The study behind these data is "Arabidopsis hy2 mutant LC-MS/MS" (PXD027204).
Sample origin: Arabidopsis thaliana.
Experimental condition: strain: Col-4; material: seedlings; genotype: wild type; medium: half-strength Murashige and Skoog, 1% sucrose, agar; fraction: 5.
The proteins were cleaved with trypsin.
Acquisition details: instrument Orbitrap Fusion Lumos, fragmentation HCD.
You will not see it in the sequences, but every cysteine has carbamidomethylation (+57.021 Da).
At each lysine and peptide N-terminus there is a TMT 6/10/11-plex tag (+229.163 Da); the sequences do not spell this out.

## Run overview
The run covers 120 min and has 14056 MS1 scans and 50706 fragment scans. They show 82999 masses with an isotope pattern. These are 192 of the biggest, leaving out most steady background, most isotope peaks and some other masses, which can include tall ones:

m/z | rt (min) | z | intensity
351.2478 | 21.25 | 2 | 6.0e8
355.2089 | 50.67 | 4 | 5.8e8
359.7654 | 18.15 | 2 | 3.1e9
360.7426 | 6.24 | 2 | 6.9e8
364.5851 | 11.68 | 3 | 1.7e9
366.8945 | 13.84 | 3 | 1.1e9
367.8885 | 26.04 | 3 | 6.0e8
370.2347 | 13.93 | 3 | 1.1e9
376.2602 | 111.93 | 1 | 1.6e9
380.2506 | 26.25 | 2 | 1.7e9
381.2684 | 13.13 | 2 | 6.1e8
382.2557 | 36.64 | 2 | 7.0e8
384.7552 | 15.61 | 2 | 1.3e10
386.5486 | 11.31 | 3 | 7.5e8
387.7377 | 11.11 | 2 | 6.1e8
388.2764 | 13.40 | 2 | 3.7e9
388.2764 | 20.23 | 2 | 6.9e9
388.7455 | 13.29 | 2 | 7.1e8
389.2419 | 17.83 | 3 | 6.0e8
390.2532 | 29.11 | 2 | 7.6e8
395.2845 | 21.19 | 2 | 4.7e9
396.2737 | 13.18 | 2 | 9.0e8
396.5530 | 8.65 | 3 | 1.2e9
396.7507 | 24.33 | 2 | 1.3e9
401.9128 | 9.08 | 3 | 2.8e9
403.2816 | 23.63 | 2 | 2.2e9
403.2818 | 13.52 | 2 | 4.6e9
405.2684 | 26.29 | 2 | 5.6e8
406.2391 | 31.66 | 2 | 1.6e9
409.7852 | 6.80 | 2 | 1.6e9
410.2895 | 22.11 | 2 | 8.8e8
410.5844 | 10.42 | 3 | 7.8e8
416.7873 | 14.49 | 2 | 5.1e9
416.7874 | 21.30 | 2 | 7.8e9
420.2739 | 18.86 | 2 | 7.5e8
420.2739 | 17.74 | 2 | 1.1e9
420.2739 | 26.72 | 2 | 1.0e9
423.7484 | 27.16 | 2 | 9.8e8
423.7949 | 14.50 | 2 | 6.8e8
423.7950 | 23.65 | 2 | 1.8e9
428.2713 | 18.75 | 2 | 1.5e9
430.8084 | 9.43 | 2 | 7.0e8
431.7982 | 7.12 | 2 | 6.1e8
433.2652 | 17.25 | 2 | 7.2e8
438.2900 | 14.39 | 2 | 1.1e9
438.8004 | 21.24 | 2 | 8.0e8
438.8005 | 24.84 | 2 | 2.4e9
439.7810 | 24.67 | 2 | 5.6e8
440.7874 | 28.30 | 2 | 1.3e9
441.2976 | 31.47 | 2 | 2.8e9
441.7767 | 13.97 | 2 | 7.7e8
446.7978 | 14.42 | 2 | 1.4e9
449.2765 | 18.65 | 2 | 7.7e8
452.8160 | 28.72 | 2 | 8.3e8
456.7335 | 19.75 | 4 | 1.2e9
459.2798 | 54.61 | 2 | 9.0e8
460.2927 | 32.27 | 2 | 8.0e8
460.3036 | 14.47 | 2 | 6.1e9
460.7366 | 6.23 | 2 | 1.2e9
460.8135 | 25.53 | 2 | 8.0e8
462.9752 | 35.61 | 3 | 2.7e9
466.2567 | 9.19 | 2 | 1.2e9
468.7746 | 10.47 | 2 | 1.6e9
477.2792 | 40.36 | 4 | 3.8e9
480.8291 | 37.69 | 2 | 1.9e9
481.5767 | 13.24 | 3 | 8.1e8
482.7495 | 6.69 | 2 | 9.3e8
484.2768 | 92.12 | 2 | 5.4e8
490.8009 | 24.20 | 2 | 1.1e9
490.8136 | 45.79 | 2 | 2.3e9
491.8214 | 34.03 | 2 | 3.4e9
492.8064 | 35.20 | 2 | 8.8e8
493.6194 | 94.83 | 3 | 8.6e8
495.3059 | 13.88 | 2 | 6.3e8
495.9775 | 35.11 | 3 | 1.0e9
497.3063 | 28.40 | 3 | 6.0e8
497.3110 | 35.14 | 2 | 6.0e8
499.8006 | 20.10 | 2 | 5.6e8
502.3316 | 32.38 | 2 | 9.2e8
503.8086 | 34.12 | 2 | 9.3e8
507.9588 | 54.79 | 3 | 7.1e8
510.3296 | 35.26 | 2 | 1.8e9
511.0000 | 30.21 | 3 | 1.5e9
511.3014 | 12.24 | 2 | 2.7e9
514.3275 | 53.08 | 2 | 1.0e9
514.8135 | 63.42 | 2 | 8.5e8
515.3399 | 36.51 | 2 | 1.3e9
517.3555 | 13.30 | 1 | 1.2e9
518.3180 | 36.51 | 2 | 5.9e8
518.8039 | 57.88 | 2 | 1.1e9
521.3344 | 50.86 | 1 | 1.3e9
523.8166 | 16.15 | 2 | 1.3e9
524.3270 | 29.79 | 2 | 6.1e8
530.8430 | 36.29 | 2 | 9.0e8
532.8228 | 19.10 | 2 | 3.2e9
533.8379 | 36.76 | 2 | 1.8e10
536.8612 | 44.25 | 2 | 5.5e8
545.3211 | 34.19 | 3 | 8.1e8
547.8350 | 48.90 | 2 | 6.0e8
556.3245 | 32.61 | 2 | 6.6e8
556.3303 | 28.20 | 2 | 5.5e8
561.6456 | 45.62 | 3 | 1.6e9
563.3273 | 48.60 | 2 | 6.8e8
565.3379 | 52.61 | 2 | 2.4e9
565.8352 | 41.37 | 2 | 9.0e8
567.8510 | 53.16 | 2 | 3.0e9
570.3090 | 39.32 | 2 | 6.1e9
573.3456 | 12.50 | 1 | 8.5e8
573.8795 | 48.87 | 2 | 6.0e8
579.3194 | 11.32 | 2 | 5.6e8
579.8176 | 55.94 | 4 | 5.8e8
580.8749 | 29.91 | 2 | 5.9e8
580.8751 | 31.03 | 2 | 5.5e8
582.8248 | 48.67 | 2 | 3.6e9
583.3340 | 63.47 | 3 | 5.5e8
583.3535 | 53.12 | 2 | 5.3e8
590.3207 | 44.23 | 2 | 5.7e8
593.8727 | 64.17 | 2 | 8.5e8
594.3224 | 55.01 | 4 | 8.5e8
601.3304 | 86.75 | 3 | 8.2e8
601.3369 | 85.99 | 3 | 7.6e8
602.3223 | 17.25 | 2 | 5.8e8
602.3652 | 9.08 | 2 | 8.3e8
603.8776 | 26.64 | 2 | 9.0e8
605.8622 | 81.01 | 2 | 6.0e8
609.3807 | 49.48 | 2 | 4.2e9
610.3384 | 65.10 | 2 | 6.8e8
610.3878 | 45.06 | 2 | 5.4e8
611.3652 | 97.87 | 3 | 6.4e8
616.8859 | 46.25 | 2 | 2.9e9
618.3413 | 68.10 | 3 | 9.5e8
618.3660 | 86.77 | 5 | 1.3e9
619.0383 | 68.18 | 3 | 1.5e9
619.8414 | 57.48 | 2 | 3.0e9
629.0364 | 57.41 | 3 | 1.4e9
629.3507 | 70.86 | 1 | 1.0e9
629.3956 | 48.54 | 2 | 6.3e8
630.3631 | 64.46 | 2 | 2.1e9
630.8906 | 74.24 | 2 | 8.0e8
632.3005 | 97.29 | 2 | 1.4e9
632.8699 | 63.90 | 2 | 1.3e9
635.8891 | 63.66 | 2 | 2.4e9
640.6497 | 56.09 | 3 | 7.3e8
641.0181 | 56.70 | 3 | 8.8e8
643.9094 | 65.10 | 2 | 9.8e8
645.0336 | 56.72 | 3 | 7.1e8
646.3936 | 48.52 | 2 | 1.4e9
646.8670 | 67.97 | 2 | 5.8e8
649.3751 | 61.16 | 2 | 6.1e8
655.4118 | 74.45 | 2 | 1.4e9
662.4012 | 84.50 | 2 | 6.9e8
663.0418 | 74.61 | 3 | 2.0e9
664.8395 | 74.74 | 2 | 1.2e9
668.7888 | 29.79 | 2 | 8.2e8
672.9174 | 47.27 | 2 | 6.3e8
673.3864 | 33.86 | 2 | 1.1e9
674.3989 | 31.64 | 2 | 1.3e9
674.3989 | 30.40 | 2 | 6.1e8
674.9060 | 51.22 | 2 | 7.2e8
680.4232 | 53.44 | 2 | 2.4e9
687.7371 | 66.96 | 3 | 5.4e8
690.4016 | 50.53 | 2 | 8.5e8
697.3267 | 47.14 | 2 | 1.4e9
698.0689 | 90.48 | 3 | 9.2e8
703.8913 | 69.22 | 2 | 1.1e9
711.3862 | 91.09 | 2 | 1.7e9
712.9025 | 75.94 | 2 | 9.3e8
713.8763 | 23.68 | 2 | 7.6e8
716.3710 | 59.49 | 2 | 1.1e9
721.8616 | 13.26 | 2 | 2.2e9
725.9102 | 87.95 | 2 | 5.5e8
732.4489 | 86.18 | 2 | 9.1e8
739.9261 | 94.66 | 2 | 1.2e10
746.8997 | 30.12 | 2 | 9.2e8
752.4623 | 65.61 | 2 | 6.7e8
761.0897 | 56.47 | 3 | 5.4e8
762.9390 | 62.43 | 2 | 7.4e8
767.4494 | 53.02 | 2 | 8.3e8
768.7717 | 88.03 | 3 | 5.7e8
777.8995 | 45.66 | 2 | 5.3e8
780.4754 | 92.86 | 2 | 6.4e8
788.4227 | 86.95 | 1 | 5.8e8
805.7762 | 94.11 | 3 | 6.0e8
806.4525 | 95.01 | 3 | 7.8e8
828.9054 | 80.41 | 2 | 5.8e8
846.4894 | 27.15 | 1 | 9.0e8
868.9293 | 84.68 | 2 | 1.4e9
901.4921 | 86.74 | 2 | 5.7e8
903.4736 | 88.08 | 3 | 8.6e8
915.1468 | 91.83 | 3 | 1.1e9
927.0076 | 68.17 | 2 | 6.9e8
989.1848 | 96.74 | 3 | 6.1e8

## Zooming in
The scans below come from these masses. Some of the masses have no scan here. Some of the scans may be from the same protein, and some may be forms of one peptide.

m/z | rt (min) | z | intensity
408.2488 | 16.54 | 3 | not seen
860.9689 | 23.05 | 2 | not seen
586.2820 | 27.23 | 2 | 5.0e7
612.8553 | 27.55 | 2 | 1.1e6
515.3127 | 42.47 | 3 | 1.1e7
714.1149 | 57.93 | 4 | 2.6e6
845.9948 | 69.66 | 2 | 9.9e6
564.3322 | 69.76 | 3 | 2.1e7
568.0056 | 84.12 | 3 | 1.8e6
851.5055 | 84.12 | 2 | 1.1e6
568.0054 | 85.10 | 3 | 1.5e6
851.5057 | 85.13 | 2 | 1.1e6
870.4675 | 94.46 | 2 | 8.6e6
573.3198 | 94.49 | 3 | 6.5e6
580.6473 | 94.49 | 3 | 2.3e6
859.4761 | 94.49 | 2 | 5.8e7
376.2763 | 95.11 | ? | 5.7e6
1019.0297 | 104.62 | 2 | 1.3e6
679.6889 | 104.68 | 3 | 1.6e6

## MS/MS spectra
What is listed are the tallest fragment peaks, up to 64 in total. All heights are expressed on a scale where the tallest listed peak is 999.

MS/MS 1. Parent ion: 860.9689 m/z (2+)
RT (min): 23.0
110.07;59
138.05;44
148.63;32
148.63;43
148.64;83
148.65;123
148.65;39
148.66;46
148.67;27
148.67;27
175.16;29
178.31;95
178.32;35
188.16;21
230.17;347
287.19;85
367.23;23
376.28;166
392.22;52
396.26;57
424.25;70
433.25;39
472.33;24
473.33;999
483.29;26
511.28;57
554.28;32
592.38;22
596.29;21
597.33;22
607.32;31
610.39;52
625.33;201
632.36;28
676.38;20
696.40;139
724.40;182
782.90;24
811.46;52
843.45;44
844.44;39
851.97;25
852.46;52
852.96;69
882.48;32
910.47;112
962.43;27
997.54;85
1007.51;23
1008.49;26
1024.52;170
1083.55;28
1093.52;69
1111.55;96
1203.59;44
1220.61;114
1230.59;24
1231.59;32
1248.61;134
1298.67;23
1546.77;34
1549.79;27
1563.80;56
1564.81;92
Suggested sequence: GHSNVWNSHPK
ID confidence: 99%
Annotation: y2 at 473.33; whole tag at 230.17; b4 at 625.33; b5 at 724.40; b7 at 1024.52; y1 at 376.28; a5 at 696.40; b9 at 1248.61; a9 at 1220.61; b6 at 910.47; b8 at 1111.55; y6 at 997.54; b1 at 287.19; b2 at 424.25; precursor-NH3++ iso1 at 852.96; imm. H at 110.07; a2 at 396.26; b3 at 511.28; y3 at 610.39; y5 at 811.46; precursor-NH3++ at 852.46; a6 at 882.48; b9-H2O iso1 at 1231.59; b4-H2O at 607.32; a8 at 1083.55; a3 at 483.29; precursor-H2O++ at 851.97; b9-H2O at 1230.59; y3-H2O at 592.38; a4 at 597.33

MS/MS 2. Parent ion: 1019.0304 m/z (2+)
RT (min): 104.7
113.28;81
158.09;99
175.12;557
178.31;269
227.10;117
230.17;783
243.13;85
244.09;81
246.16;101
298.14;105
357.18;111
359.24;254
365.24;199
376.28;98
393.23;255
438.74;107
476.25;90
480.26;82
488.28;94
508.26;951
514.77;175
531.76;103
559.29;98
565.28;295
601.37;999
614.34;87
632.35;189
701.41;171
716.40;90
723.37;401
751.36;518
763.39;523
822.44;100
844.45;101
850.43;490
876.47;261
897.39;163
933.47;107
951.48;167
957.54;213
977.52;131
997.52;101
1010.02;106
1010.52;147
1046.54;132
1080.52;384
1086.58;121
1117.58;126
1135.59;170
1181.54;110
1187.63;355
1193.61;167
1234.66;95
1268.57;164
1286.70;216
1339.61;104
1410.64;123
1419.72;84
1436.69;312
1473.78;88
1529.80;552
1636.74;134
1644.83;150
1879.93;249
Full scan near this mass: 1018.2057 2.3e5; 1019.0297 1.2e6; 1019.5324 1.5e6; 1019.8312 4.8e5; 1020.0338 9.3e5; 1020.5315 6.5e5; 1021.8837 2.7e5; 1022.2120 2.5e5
Suggested sequence: YN[+0.9840]GWVTELQDIELAR
ID confidence: 99%
Annotation: y5 at 601.37; b2 at 508.26; whole tag at 230.17; y1 at 175.12; y13 at 1529.80; b4 at 751.36; b5 at 850.43; a4 at 723.37; b7 at 1080.52; y10 at 1187.63; b10 at 1436.69; b3 at 565.28; b1 at 393.23; y3 at 359.24; y11 at 1286.70; y8 at 957.54; a1 at 365.24; b6 at 951.48; b8 at 1193.61; y14 at 1644.83; precursor-NH3++ at 1010.52; y9 at 1086.58; LQD internal at 357.18; b6-H2O at 933.47; precursor-H2O++ at 1010.02; y2 at 246.16; y7 at 844.45; a5 at 822.44; y1-NH3 at 158.09; y4 at 488.28; y6 at 716.40; EL internal at 243.13; QD internal at 244.09

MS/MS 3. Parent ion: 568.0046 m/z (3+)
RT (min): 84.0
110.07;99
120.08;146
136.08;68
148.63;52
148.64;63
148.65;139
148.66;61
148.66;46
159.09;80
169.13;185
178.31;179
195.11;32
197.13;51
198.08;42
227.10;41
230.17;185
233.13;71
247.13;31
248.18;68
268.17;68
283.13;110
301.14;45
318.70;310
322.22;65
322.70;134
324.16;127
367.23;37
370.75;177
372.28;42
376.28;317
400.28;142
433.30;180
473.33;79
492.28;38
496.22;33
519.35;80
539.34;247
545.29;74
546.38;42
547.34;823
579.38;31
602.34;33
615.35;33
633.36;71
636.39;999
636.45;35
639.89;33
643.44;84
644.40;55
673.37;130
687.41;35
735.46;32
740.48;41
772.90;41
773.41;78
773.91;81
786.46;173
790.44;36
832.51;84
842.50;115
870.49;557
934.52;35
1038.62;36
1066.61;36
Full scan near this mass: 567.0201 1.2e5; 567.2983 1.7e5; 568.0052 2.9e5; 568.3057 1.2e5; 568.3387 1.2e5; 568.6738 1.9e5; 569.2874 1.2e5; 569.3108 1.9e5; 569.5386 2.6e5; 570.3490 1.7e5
Suggested sequence: GLFPPEPVPYK
ID confidence: 99%
Annotation: y3 at 636.39; b3 at 547.34; b6 at 870.49; y1 at 376.28; y3++ at 318.70; y2 at 539.34; whole tag at 230.17; PV-CO internal at 169.13; imm. F at 120.08; b2 at 400.28; PPE internal at 324.16; a6 at 842.50; y5 at 832.51; a3 at 519.35; imm. Y at 136.08; b4 at 644.40; PV internal at 197.13; a2 at 372.28; PE internal at 227.10; a8 at 1038.62; b8 at 1066.61; PP internal at 195.11; y4 at 735.46

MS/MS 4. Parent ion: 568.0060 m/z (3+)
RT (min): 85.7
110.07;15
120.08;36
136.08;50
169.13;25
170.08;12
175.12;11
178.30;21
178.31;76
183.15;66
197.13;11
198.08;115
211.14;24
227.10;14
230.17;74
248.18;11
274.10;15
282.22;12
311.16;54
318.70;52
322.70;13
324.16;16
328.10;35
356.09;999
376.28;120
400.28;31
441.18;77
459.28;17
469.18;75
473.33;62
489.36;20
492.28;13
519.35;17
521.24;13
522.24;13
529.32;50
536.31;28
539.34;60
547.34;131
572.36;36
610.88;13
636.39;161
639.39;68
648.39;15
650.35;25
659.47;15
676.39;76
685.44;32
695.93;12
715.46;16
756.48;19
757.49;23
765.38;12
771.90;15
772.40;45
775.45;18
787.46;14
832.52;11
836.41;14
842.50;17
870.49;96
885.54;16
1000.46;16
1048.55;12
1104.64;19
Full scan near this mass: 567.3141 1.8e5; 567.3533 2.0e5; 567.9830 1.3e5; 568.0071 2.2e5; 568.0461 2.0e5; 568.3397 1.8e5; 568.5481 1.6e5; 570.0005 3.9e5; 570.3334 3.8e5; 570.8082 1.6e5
The same precursor as scan 3, but 2 min later. The peaks in common include that scan's b2, b3, b6, y1, y2, y3, y3++ and y5.
Suggested sequence: GLFPPEPVPYK
ID confidence: 99%
Annotation: y3 at 636.39; b3 at 547.34; y1 at 376.28; b6 at 870.49; whole tag at 230.17; y2 at 539.34; y3++ at 318.70; imm. Y at 136.08; imm. F at 120.08; b2 at 400.28; a3 at 519.35; a6 at 842.50; PPE internal at 324.16; y5 at 832.52

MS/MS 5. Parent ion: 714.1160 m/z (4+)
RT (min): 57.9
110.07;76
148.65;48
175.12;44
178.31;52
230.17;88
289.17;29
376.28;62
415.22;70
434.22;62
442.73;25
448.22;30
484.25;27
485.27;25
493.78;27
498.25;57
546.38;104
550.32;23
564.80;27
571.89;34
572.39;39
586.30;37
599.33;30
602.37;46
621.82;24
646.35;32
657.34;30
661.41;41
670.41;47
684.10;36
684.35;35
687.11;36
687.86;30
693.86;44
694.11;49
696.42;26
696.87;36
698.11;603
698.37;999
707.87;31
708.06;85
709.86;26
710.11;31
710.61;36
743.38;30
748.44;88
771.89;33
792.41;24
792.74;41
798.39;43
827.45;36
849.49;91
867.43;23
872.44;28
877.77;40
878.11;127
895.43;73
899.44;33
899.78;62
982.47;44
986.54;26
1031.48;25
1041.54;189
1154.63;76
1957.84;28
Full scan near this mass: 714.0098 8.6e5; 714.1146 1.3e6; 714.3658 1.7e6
Suggested sequence: unassigned

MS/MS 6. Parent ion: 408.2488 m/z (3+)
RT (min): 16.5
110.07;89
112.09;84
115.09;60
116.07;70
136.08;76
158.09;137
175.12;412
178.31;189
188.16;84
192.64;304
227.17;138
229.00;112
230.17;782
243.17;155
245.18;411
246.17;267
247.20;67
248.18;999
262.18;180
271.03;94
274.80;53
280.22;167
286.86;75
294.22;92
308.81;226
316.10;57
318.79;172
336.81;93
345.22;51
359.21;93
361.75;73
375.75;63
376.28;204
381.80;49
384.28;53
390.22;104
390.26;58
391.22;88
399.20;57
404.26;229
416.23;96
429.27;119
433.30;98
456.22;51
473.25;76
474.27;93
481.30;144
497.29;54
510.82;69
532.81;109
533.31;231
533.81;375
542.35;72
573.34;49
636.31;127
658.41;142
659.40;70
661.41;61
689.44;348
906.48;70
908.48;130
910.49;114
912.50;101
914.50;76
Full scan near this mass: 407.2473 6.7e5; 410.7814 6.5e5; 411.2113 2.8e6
Suggested sequence: KYGPGSR
ID confidence: 98%
Annotation: whole tag at 230.17; y1 at 175.12; b3++ at 404.26; b5++ at 481.30; y1-NH3 at 158.09; y6 at 636.31; y4 at 416.23; b1++ at 294.22; imm. R-NH3 at 112.09; y5 at 473.25; imm. Y at 136.08; b2++ at 375.75; y4-NH3 at 399.20; y5-NH3 at 456.22

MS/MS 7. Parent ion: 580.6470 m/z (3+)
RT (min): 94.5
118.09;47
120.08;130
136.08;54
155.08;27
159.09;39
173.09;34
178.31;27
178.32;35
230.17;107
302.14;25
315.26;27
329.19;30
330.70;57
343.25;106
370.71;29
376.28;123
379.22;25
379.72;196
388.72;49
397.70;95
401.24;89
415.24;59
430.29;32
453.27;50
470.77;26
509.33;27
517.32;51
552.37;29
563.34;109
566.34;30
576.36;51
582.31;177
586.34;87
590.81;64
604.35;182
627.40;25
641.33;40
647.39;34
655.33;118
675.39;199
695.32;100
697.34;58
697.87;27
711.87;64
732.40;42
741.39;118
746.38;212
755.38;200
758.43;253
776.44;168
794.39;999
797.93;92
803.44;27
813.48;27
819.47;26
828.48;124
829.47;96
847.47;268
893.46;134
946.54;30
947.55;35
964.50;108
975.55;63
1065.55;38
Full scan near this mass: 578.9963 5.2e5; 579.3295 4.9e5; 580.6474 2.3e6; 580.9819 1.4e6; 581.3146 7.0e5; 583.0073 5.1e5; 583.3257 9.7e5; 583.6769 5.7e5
Suggested sequence: no peptide assigned

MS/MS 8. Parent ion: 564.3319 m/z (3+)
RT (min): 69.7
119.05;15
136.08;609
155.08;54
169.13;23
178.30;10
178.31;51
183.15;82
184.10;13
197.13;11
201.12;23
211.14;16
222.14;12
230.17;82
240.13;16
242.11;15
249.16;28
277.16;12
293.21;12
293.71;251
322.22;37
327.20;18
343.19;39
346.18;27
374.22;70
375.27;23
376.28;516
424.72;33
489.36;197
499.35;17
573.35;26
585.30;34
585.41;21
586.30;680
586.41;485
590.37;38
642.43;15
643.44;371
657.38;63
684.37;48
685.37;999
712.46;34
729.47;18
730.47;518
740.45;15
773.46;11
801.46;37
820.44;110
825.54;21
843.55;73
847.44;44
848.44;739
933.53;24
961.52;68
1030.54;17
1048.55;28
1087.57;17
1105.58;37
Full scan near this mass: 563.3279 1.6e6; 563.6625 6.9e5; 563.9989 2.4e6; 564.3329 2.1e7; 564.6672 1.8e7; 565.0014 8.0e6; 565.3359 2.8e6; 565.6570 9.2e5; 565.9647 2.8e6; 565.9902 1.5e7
Suggested sequence: GSPDVYLSGPIK
ID confidence: 99%
Annotation: b5 at 685.37; b6 at 848.44; b4 at 586.30; imm. Y at 136.08; y5 at 730.47; y1 at 376.28; y3 at 586.41; y4 at 643.44; y3++ at 293.71; y2 at 489.36; a6 at 820.44; whole tag at 230.17; PI-CO internal at 183.15; y6 at 843.55; b2 at 374.22; b7 at 961.52; a5 at 657.38; GP internal at 155.08; b9 at 1105.58; y4++ at 322.22; y5-H2O at 712.46; YL-CO internal at 249.16; b8 at 1048.55; a7 at 933.53; LS internal at 201.12; y6-H2O at 825.54; b9-H2O at 1087.57; b8-H2O at 1030.54; PI internal at 211.14; SGP internal at 242.11; YL internal at 277.16

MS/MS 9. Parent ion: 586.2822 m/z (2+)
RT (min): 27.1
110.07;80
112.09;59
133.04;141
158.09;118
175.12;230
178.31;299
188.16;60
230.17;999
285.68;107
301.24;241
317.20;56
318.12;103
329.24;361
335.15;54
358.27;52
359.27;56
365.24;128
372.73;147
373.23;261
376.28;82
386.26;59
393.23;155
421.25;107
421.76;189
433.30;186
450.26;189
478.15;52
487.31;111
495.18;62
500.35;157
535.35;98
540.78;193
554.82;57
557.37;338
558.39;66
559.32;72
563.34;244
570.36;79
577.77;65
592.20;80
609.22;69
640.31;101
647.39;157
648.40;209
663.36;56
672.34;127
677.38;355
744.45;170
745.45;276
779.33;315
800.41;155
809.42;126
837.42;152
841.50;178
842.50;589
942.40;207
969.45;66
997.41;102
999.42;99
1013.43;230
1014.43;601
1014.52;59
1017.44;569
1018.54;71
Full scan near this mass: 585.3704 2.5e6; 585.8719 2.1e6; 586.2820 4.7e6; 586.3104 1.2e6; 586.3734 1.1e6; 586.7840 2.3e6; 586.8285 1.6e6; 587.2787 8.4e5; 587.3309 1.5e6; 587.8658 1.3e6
Suggested sequence: YGLNCCR
ID confidence: 99%
Annotation: whole tag at 230.17; b4 at 677.38; y6 at 779.33; b3 at 563.34; y1 at 175.12; b2 at 450.26; b1 at 393.23; b5 at 837.42; imm. C(cam) at 133.04; a1 at 365.24; a5 at 809.42; y1-NH3 at 158.09; y2-NH3 at 318.12; a3 at 535.35; y4-NH3 at 592.20; y4 at 609.22; precursor-NH3++ at 577.77; y3 at 495.18; imm. R-NH3 at 112.09; y2 at 335.15; y3-NH3 at 478.15

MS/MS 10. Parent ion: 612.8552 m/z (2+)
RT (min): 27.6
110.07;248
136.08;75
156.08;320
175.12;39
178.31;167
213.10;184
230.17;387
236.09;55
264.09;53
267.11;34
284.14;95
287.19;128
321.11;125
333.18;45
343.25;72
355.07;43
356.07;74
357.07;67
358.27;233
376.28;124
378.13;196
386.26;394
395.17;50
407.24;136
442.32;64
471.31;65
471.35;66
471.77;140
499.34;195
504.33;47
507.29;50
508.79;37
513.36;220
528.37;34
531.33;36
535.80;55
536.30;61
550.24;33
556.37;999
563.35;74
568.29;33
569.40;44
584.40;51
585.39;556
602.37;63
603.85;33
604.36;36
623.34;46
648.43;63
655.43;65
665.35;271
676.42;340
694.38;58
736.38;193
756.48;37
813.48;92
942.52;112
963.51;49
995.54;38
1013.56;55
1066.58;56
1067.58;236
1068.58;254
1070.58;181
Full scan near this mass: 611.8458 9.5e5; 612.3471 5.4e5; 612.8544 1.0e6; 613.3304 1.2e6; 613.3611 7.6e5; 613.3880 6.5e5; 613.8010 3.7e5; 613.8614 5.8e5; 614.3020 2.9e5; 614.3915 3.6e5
Suggested sequence: TSIASCK
ID confidence: 90%
Annotation: whole tag at 230.17; y1-H2O at 358.27; y1 at 376.28; b4 at 602.37; y2 at 536.30; y4 at 694.38; y3 at 623.34; b3 at 531.33; precursor-H2O++ iso1 at 604.36; precursor-H2O++ at 603.85

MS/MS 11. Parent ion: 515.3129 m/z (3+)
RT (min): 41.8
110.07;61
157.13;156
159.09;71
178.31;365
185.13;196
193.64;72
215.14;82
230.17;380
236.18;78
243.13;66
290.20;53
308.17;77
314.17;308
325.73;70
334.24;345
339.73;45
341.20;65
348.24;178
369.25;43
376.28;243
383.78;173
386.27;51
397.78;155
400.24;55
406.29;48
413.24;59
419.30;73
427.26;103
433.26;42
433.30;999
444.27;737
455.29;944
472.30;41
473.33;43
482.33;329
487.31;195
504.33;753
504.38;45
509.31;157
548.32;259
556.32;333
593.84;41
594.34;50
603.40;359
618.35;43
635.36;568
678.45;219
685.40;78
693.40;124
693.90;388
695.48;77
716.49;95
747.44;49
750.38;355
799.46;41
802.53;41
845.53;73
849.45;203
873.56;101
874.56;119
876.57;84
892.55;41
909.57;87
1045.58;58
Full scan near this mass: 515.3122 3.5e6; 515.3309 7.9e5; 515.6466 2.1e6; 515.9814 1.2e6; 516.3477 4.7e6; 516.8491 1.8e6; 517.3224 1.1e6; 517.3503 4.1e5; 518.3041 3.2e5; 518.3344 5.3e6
Suggested sequence: RLPVVDSDGK
ID confidence: 99%
Annotation: y2 at 433.30; b6++ at 455.29; y4 at 635.36; whole tag at 230.17; y5 at 750.38; b8++ at 556.32; b2-NH3 at 482.33; VVD internal at 314.17; y3 at 548.32; y1 at 376.28; b4-NH3 at 678.45; y6 at 849.45; b4++ at 348.24; precursor-H2O+++ at 509.31; b5++ at 397.78; b6 at 909.57; b4 at 695.48; b1++ at 193.64; y8 at 1045.58; b3-NH3++ at 290.20; b1 at 386.27; b4-NH3++ at 339.73; b6-NH3 at 892.55

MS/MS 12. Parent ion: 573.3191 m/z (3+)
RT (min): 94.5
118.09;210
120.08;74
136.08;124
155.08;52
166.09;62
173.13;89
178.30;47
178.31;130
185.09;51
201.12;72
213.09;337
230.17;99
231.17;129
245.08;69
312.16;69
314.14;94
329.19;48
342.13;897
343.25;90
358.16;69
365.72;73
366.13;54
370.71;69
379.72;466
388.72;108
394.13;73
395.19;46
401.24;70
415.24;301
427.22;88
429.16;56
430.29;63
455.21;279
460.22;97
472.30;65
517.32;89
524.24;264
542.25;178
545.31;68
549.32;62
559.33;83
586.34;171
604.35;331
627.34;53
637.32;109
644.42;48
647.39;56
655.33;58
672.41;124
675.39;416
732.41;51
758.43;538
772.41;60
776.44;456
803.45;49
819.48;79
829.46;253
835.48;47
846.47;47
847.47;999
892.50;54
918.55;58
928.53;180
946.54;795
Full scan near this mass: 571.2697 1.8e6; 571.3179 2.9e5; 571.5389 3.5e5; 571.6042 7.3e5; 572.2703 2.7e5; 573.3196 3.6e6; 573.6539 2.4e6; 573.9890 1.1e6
Suggested sequence: LSSSATAVPDELSLV
ID confidence: 99%
Annotation: b7 at 847.47; PDE internal at 342.13; b8 at 946.54; b6-H2O at 758.43; b6 at 776.44; b5 at 675.39; PD internal at 213.09; b4 at 604.35; PDEL internal at 455.21; b7-H2O at 829.46; y1 at 118.09; b8-H2O at 928.53; PDELS internal at 542.25; b4-H2O at 586.34; y2 at 231.17; whole tag at 230.17; b1 at 343.25; LS-CO internal at 173.13; b3 at 517.32; a7 at 819.48; LS internal at 201.12; DE internal at 245.08; VPD internal at 312.16; DEL internal at 358.16; b2 at 430.29; y7 at 772.41; a8 at 918.55; PDELSL internal at 655.33; a5 at 647.39; PD-CO internal at 185.09

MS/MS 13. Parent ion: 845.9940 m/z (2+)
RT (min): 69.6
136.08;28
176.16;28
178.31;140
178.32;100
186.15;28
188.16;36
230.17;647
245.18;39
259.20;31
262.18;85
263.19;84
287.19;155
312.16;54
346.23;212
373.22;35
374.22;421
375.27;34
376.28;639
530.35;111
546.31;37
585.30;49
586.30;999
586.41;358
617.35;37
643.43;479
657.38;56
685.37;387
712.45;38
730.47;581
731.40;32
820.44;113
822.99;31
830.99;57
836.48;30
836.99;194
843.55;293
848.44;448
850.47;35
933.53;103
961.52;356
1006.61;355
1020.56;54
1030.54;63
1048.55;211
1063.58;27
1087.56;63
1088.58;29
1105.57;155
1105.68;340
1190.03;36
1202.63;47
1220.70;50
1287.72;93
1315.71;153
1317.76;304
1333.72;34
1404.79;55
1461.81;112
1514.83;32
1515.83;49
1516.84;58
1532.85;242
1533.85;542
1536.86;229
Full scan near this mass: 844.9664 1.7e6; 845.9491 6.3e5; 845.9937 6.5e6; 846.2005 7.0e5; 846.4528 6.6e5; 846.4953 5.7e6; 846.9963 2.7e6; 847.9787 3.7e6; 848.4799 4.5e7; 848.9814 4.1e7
The same neutral mass as scan 8, at another charge and at about the same time. The peaks in common include scan 8's b7, b8, b9, y1, y3, y4, y5 and y6.
Suggested sequence: GSPDVYLSGPIK
ID confidence: 99%
Annotation: b4 at 586.30; whole tag at 230.17; y1 at 376.28; y5 at 730.47; y4 at 643.43; b6 at 848.44; b2 at 374.22; b5 at 685.37; y3 at 586.41; b7 at 961.52; y7 at 1006.61; y8 at 1105.68; y10 at 1317.76; y6 at 843.55; a2 at 346.23; b8 at 1048.55; precursor-H2O++ at 836.99; b1 at 287.19; b9 at 1105.57; b11 at 1315.71; a6 at 820.44; a7 at 933.53; a11 at 1287.72; b9-H2O at 1087.56; b8-H2O at 1030.54; a5 at 657.38; y11 at 1404.79; a8 at 1020.56; PDV internal at 312.16; y9 at 1220.70; b10 at 1202.63; y5-H2O at 712.45; a1 at 259.20; imm. Y at 136.08

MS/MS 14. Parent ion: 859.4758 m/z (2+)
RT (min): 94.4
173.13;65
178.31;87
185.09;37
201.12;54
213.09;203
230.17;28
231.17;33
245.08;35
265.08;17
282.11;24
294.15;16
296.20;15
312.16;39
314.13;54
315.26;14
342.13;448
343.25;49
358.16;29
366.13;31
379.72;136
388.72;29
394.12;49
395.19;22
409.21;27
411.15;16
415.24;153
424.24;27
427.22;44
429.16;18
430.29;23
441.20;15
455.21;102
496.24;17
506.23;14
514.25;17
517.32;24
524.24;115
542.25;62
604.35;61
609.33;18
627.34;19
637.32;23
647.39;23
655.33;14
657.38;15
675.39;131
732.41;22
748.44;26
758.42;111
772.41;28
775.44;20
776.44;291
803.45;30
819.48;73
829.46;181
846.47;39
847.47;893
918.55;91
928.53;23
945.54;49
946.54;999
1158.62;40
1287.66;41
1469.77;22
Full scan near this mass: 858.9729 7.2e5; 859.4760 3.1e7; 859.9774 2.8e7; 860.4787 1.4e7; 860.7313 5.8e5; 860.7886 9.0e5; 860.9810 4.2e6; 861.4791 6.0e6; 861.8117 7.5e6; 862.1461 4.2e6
Same neutral mass as scan 12, at another charge and at about the same time. Recurring here: that scan's b3, b4, b5, b6, b7, b8, y2 and y7.
Suggested sequence: LSSSATAVPDELSLV
ID confidence: 99%
Annotation: b8 at 946.54; b7 at 847.47; PDE internal at 342.13; b6 at 776.44; PD internal at 213.09; b7-H2O at 829.46; b5 at 675.39; b6-H2O at 758.42; PDEL internal at 455.21; a8 at 918.55; a7 at 819.48; LS-CO internal at 173.13; PDELS internal at 542.25; b4 at 604.35; LS internal at 201.12; b1 at 343.25; b11 at 1287.66; b10 at 1158.62; VPD internal at 312.16; PD-CO internal at 185.09; DE internal at 245.08; y2 at 231.17; DEL internal at 358.16; whole tag at 230.17; y7 at 772.41; a6 at 748.44; b3 at 517.32; b8-H2O at 928.53; a5 at 647.39; b2 at 430.29; b13-H2O at 1469.77; b5-H2O at 657.38; VPDE internal at 441.20; a1 at 315.26; PDELSL internal at 655.33

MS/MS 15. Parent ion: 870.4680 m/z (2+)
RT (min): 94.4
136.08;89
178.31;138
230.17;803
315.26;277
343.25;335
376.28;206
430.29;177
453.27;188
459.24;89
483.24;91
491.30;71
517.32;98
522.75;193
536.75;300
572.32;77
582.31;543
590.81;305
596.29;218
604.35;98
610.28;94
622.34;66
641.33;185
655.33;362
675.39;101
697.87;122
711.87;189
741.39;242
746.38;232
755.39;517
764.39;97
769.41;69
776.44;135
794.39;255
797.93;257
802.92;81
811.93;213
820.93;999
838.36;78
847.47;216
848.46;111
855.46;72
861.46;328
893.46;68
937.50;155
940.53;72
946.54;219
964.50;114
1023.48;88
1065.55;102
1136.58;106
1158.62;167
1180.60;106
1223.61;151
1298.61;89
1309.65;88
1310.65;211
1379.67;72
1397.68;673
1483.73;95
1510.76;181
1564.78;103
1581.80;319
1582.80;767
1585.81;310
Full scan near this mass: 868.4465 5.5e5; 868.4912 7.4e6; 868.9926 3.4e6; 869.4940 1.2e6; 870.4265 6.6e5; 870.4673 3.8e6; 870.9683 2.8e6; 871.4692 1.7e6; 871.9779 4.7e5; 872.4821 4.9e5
Against scan 14, the neutral mass is about 21.98 Da heavier. Shared peaks include scan 14's b2, b3, b4, b5, b6, b7, b8 and b10. Moved by the same mass: scan 14's b11 to 1309.65, y7 to 794.39.
Suggested sequence: LSSSATAVPDELSLV with a sodium ion in place of a proton (+21.982 Da); the site is not settled
ID confidence: 90%
Annotation: whole tag at 230.17; y14 at 1397.68; y5 at 582.31; b1 at 343.25; precursor-H2O++ at 861.46; a1 at 315.26; y7 at 794.39; b8 at 946.54; b7 at 847.47; y13 at 1310.65; b2 at 430.29; b10 at 1158.62; y12 at 1223.61; b6 at 776.44; y9 at 964.50; y11 at 1136.58; y10 at 1065.55; b5 at 675.39; b3 at 517.32; b4 at 604.35; b11 at 1309.65; y14-H2O at 1379.67; y8 at 893.46

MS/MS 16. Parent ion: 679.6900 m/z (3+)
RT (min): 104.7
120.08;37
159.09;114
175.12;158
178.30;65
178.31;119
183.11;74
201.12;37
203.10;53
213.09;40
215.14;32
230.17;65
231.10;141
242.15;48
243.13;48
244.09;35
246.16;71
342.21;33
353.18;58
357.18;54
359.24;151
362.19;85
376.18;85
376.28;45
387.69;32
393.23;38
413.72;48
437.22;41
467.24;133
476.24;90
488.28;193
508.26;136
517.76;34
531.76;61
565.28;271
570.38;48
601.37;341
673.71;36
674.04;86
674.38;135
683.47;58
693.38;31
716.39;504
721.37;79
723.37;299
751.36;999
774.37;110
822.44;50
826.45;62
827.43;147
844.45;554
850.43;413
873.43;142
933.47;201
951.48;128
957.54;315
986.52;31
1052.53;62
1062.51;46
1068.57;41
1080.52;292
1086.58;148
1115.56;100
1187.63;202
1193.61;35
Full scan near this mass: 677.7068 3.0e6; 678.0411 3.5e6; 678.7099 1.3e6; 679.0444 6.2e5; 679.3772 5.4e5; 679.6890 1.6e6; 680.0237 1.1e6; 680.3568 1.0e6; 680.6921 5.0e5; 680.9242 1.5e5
Same neutral mass as scan 2, in a different charge state and at about the same time. Recurring here: scan 2's y3, y4, y5, y6, y7, y8, y9 and y10.
Suggested sequence: YN[+0.9840]GWVTELQDIELAR
ID confidence: 99%
Annotation: b4 at 751.36; y7 at 844.45; y6 at 716.39; b5 at 850.43; y5 at 601.37; y8 at 957.54; a4 at 723.37; b7 at 1080.52; b3 at 565.28; y10 at 1187.63; b6-H2O at 933.47; y4 at 488.28; y1 at 175.12; y3 at 359.24; y9 at 1086.58; y7-NH3 at 827.43; TE internal at 231.10; b2 at 508.26; b6 at 951.48; imm. W at 159.09; VT-H2O internal at 183.11; y2 at 246.16; whole tag at 230.17; a7 at 1052.53; y7-H2O at 826.45; LQD internal at 357.18; TE-CO internal at 203.10; a5 at 822.44; y7-H2O++ at 413.72; LQ internal at 242.15; EL internal at 243.13; b7-H2O at 1062.51; y9-H2O at 1068.57; TE-H2O internal at 213.09; b1 at 393.23; VT internal at 201.12; QD internal at 244.09; b8 at 1193.61; y3-NH3 at 342.21; EL-CO internal at 215.14

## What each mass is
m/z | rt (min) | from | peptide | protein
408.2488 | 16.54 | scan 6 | KYGPGSR | RPS29A
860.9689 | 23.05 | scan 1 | GHSNVWNSHPK | RPS29A
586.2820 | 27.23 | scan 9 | YGLNCCR | RPS29A
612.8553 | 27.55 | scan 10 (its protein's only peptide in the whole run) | TSIASCK | At1g64840 (rests on one peptide)
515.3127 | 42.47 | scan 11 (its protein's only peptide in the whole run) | RLPVVDSDGK | CBSX1 (rests on one peptide)
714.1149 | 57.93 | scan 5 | unassigned | -
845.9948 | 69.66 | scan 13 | GSPDVYLSGPIK | ZDS1
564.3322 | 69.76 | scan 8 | GSPDVYLSGPIK | ZDS1
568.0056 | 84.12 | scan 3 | GLFPPEPVPYK | ZDS1
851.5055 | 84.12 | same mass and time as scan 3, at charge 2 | GLFPPEPVPYK | ZDS1
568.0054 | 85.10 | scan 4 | GLFPPEPVPYK | ZDS1
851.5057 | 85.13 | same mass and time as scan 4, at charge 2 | GLFPPEPVPYK | ZDS1
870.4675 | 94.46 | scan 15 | LSSSATAVPDELSLV + a sodium ion in place of a proton (+21.982 Da) (site open) | ZDS1
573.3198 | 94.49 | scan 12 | LSSSATAVPDELSLV | ZDS1
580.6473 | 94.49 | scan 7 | unassigned | -
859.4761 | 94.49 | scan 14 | LSSSATAVPDELSLV | ZDS1
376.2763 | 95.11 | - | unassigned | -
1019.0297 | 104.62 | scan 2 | YN[+0.9840]GWVTELQDIELAR | ZDS1
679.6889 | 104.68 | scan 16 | YN[+0.9840]GWVTELQDIELAR | ZDS1

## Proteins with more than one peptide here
- Scans 1, 6 and 9: 3 peptides of Small ribosomal subunit protein uS14z/uS14y/uS14x (RPS29A, Q680P8). These scans cover residues 2-19 and 34-40 of its 56 residues.
- Scans 2, 3, 4, 8, 12, 13, 14, 15 and 16: 4 peptides of Zeta-carotene desaturase, chloroplastic/chromoplastic (ZDS1, Q38893). These scans cover residues 43-53, 272-283, 374-388 and 544-558 of its 558 residues.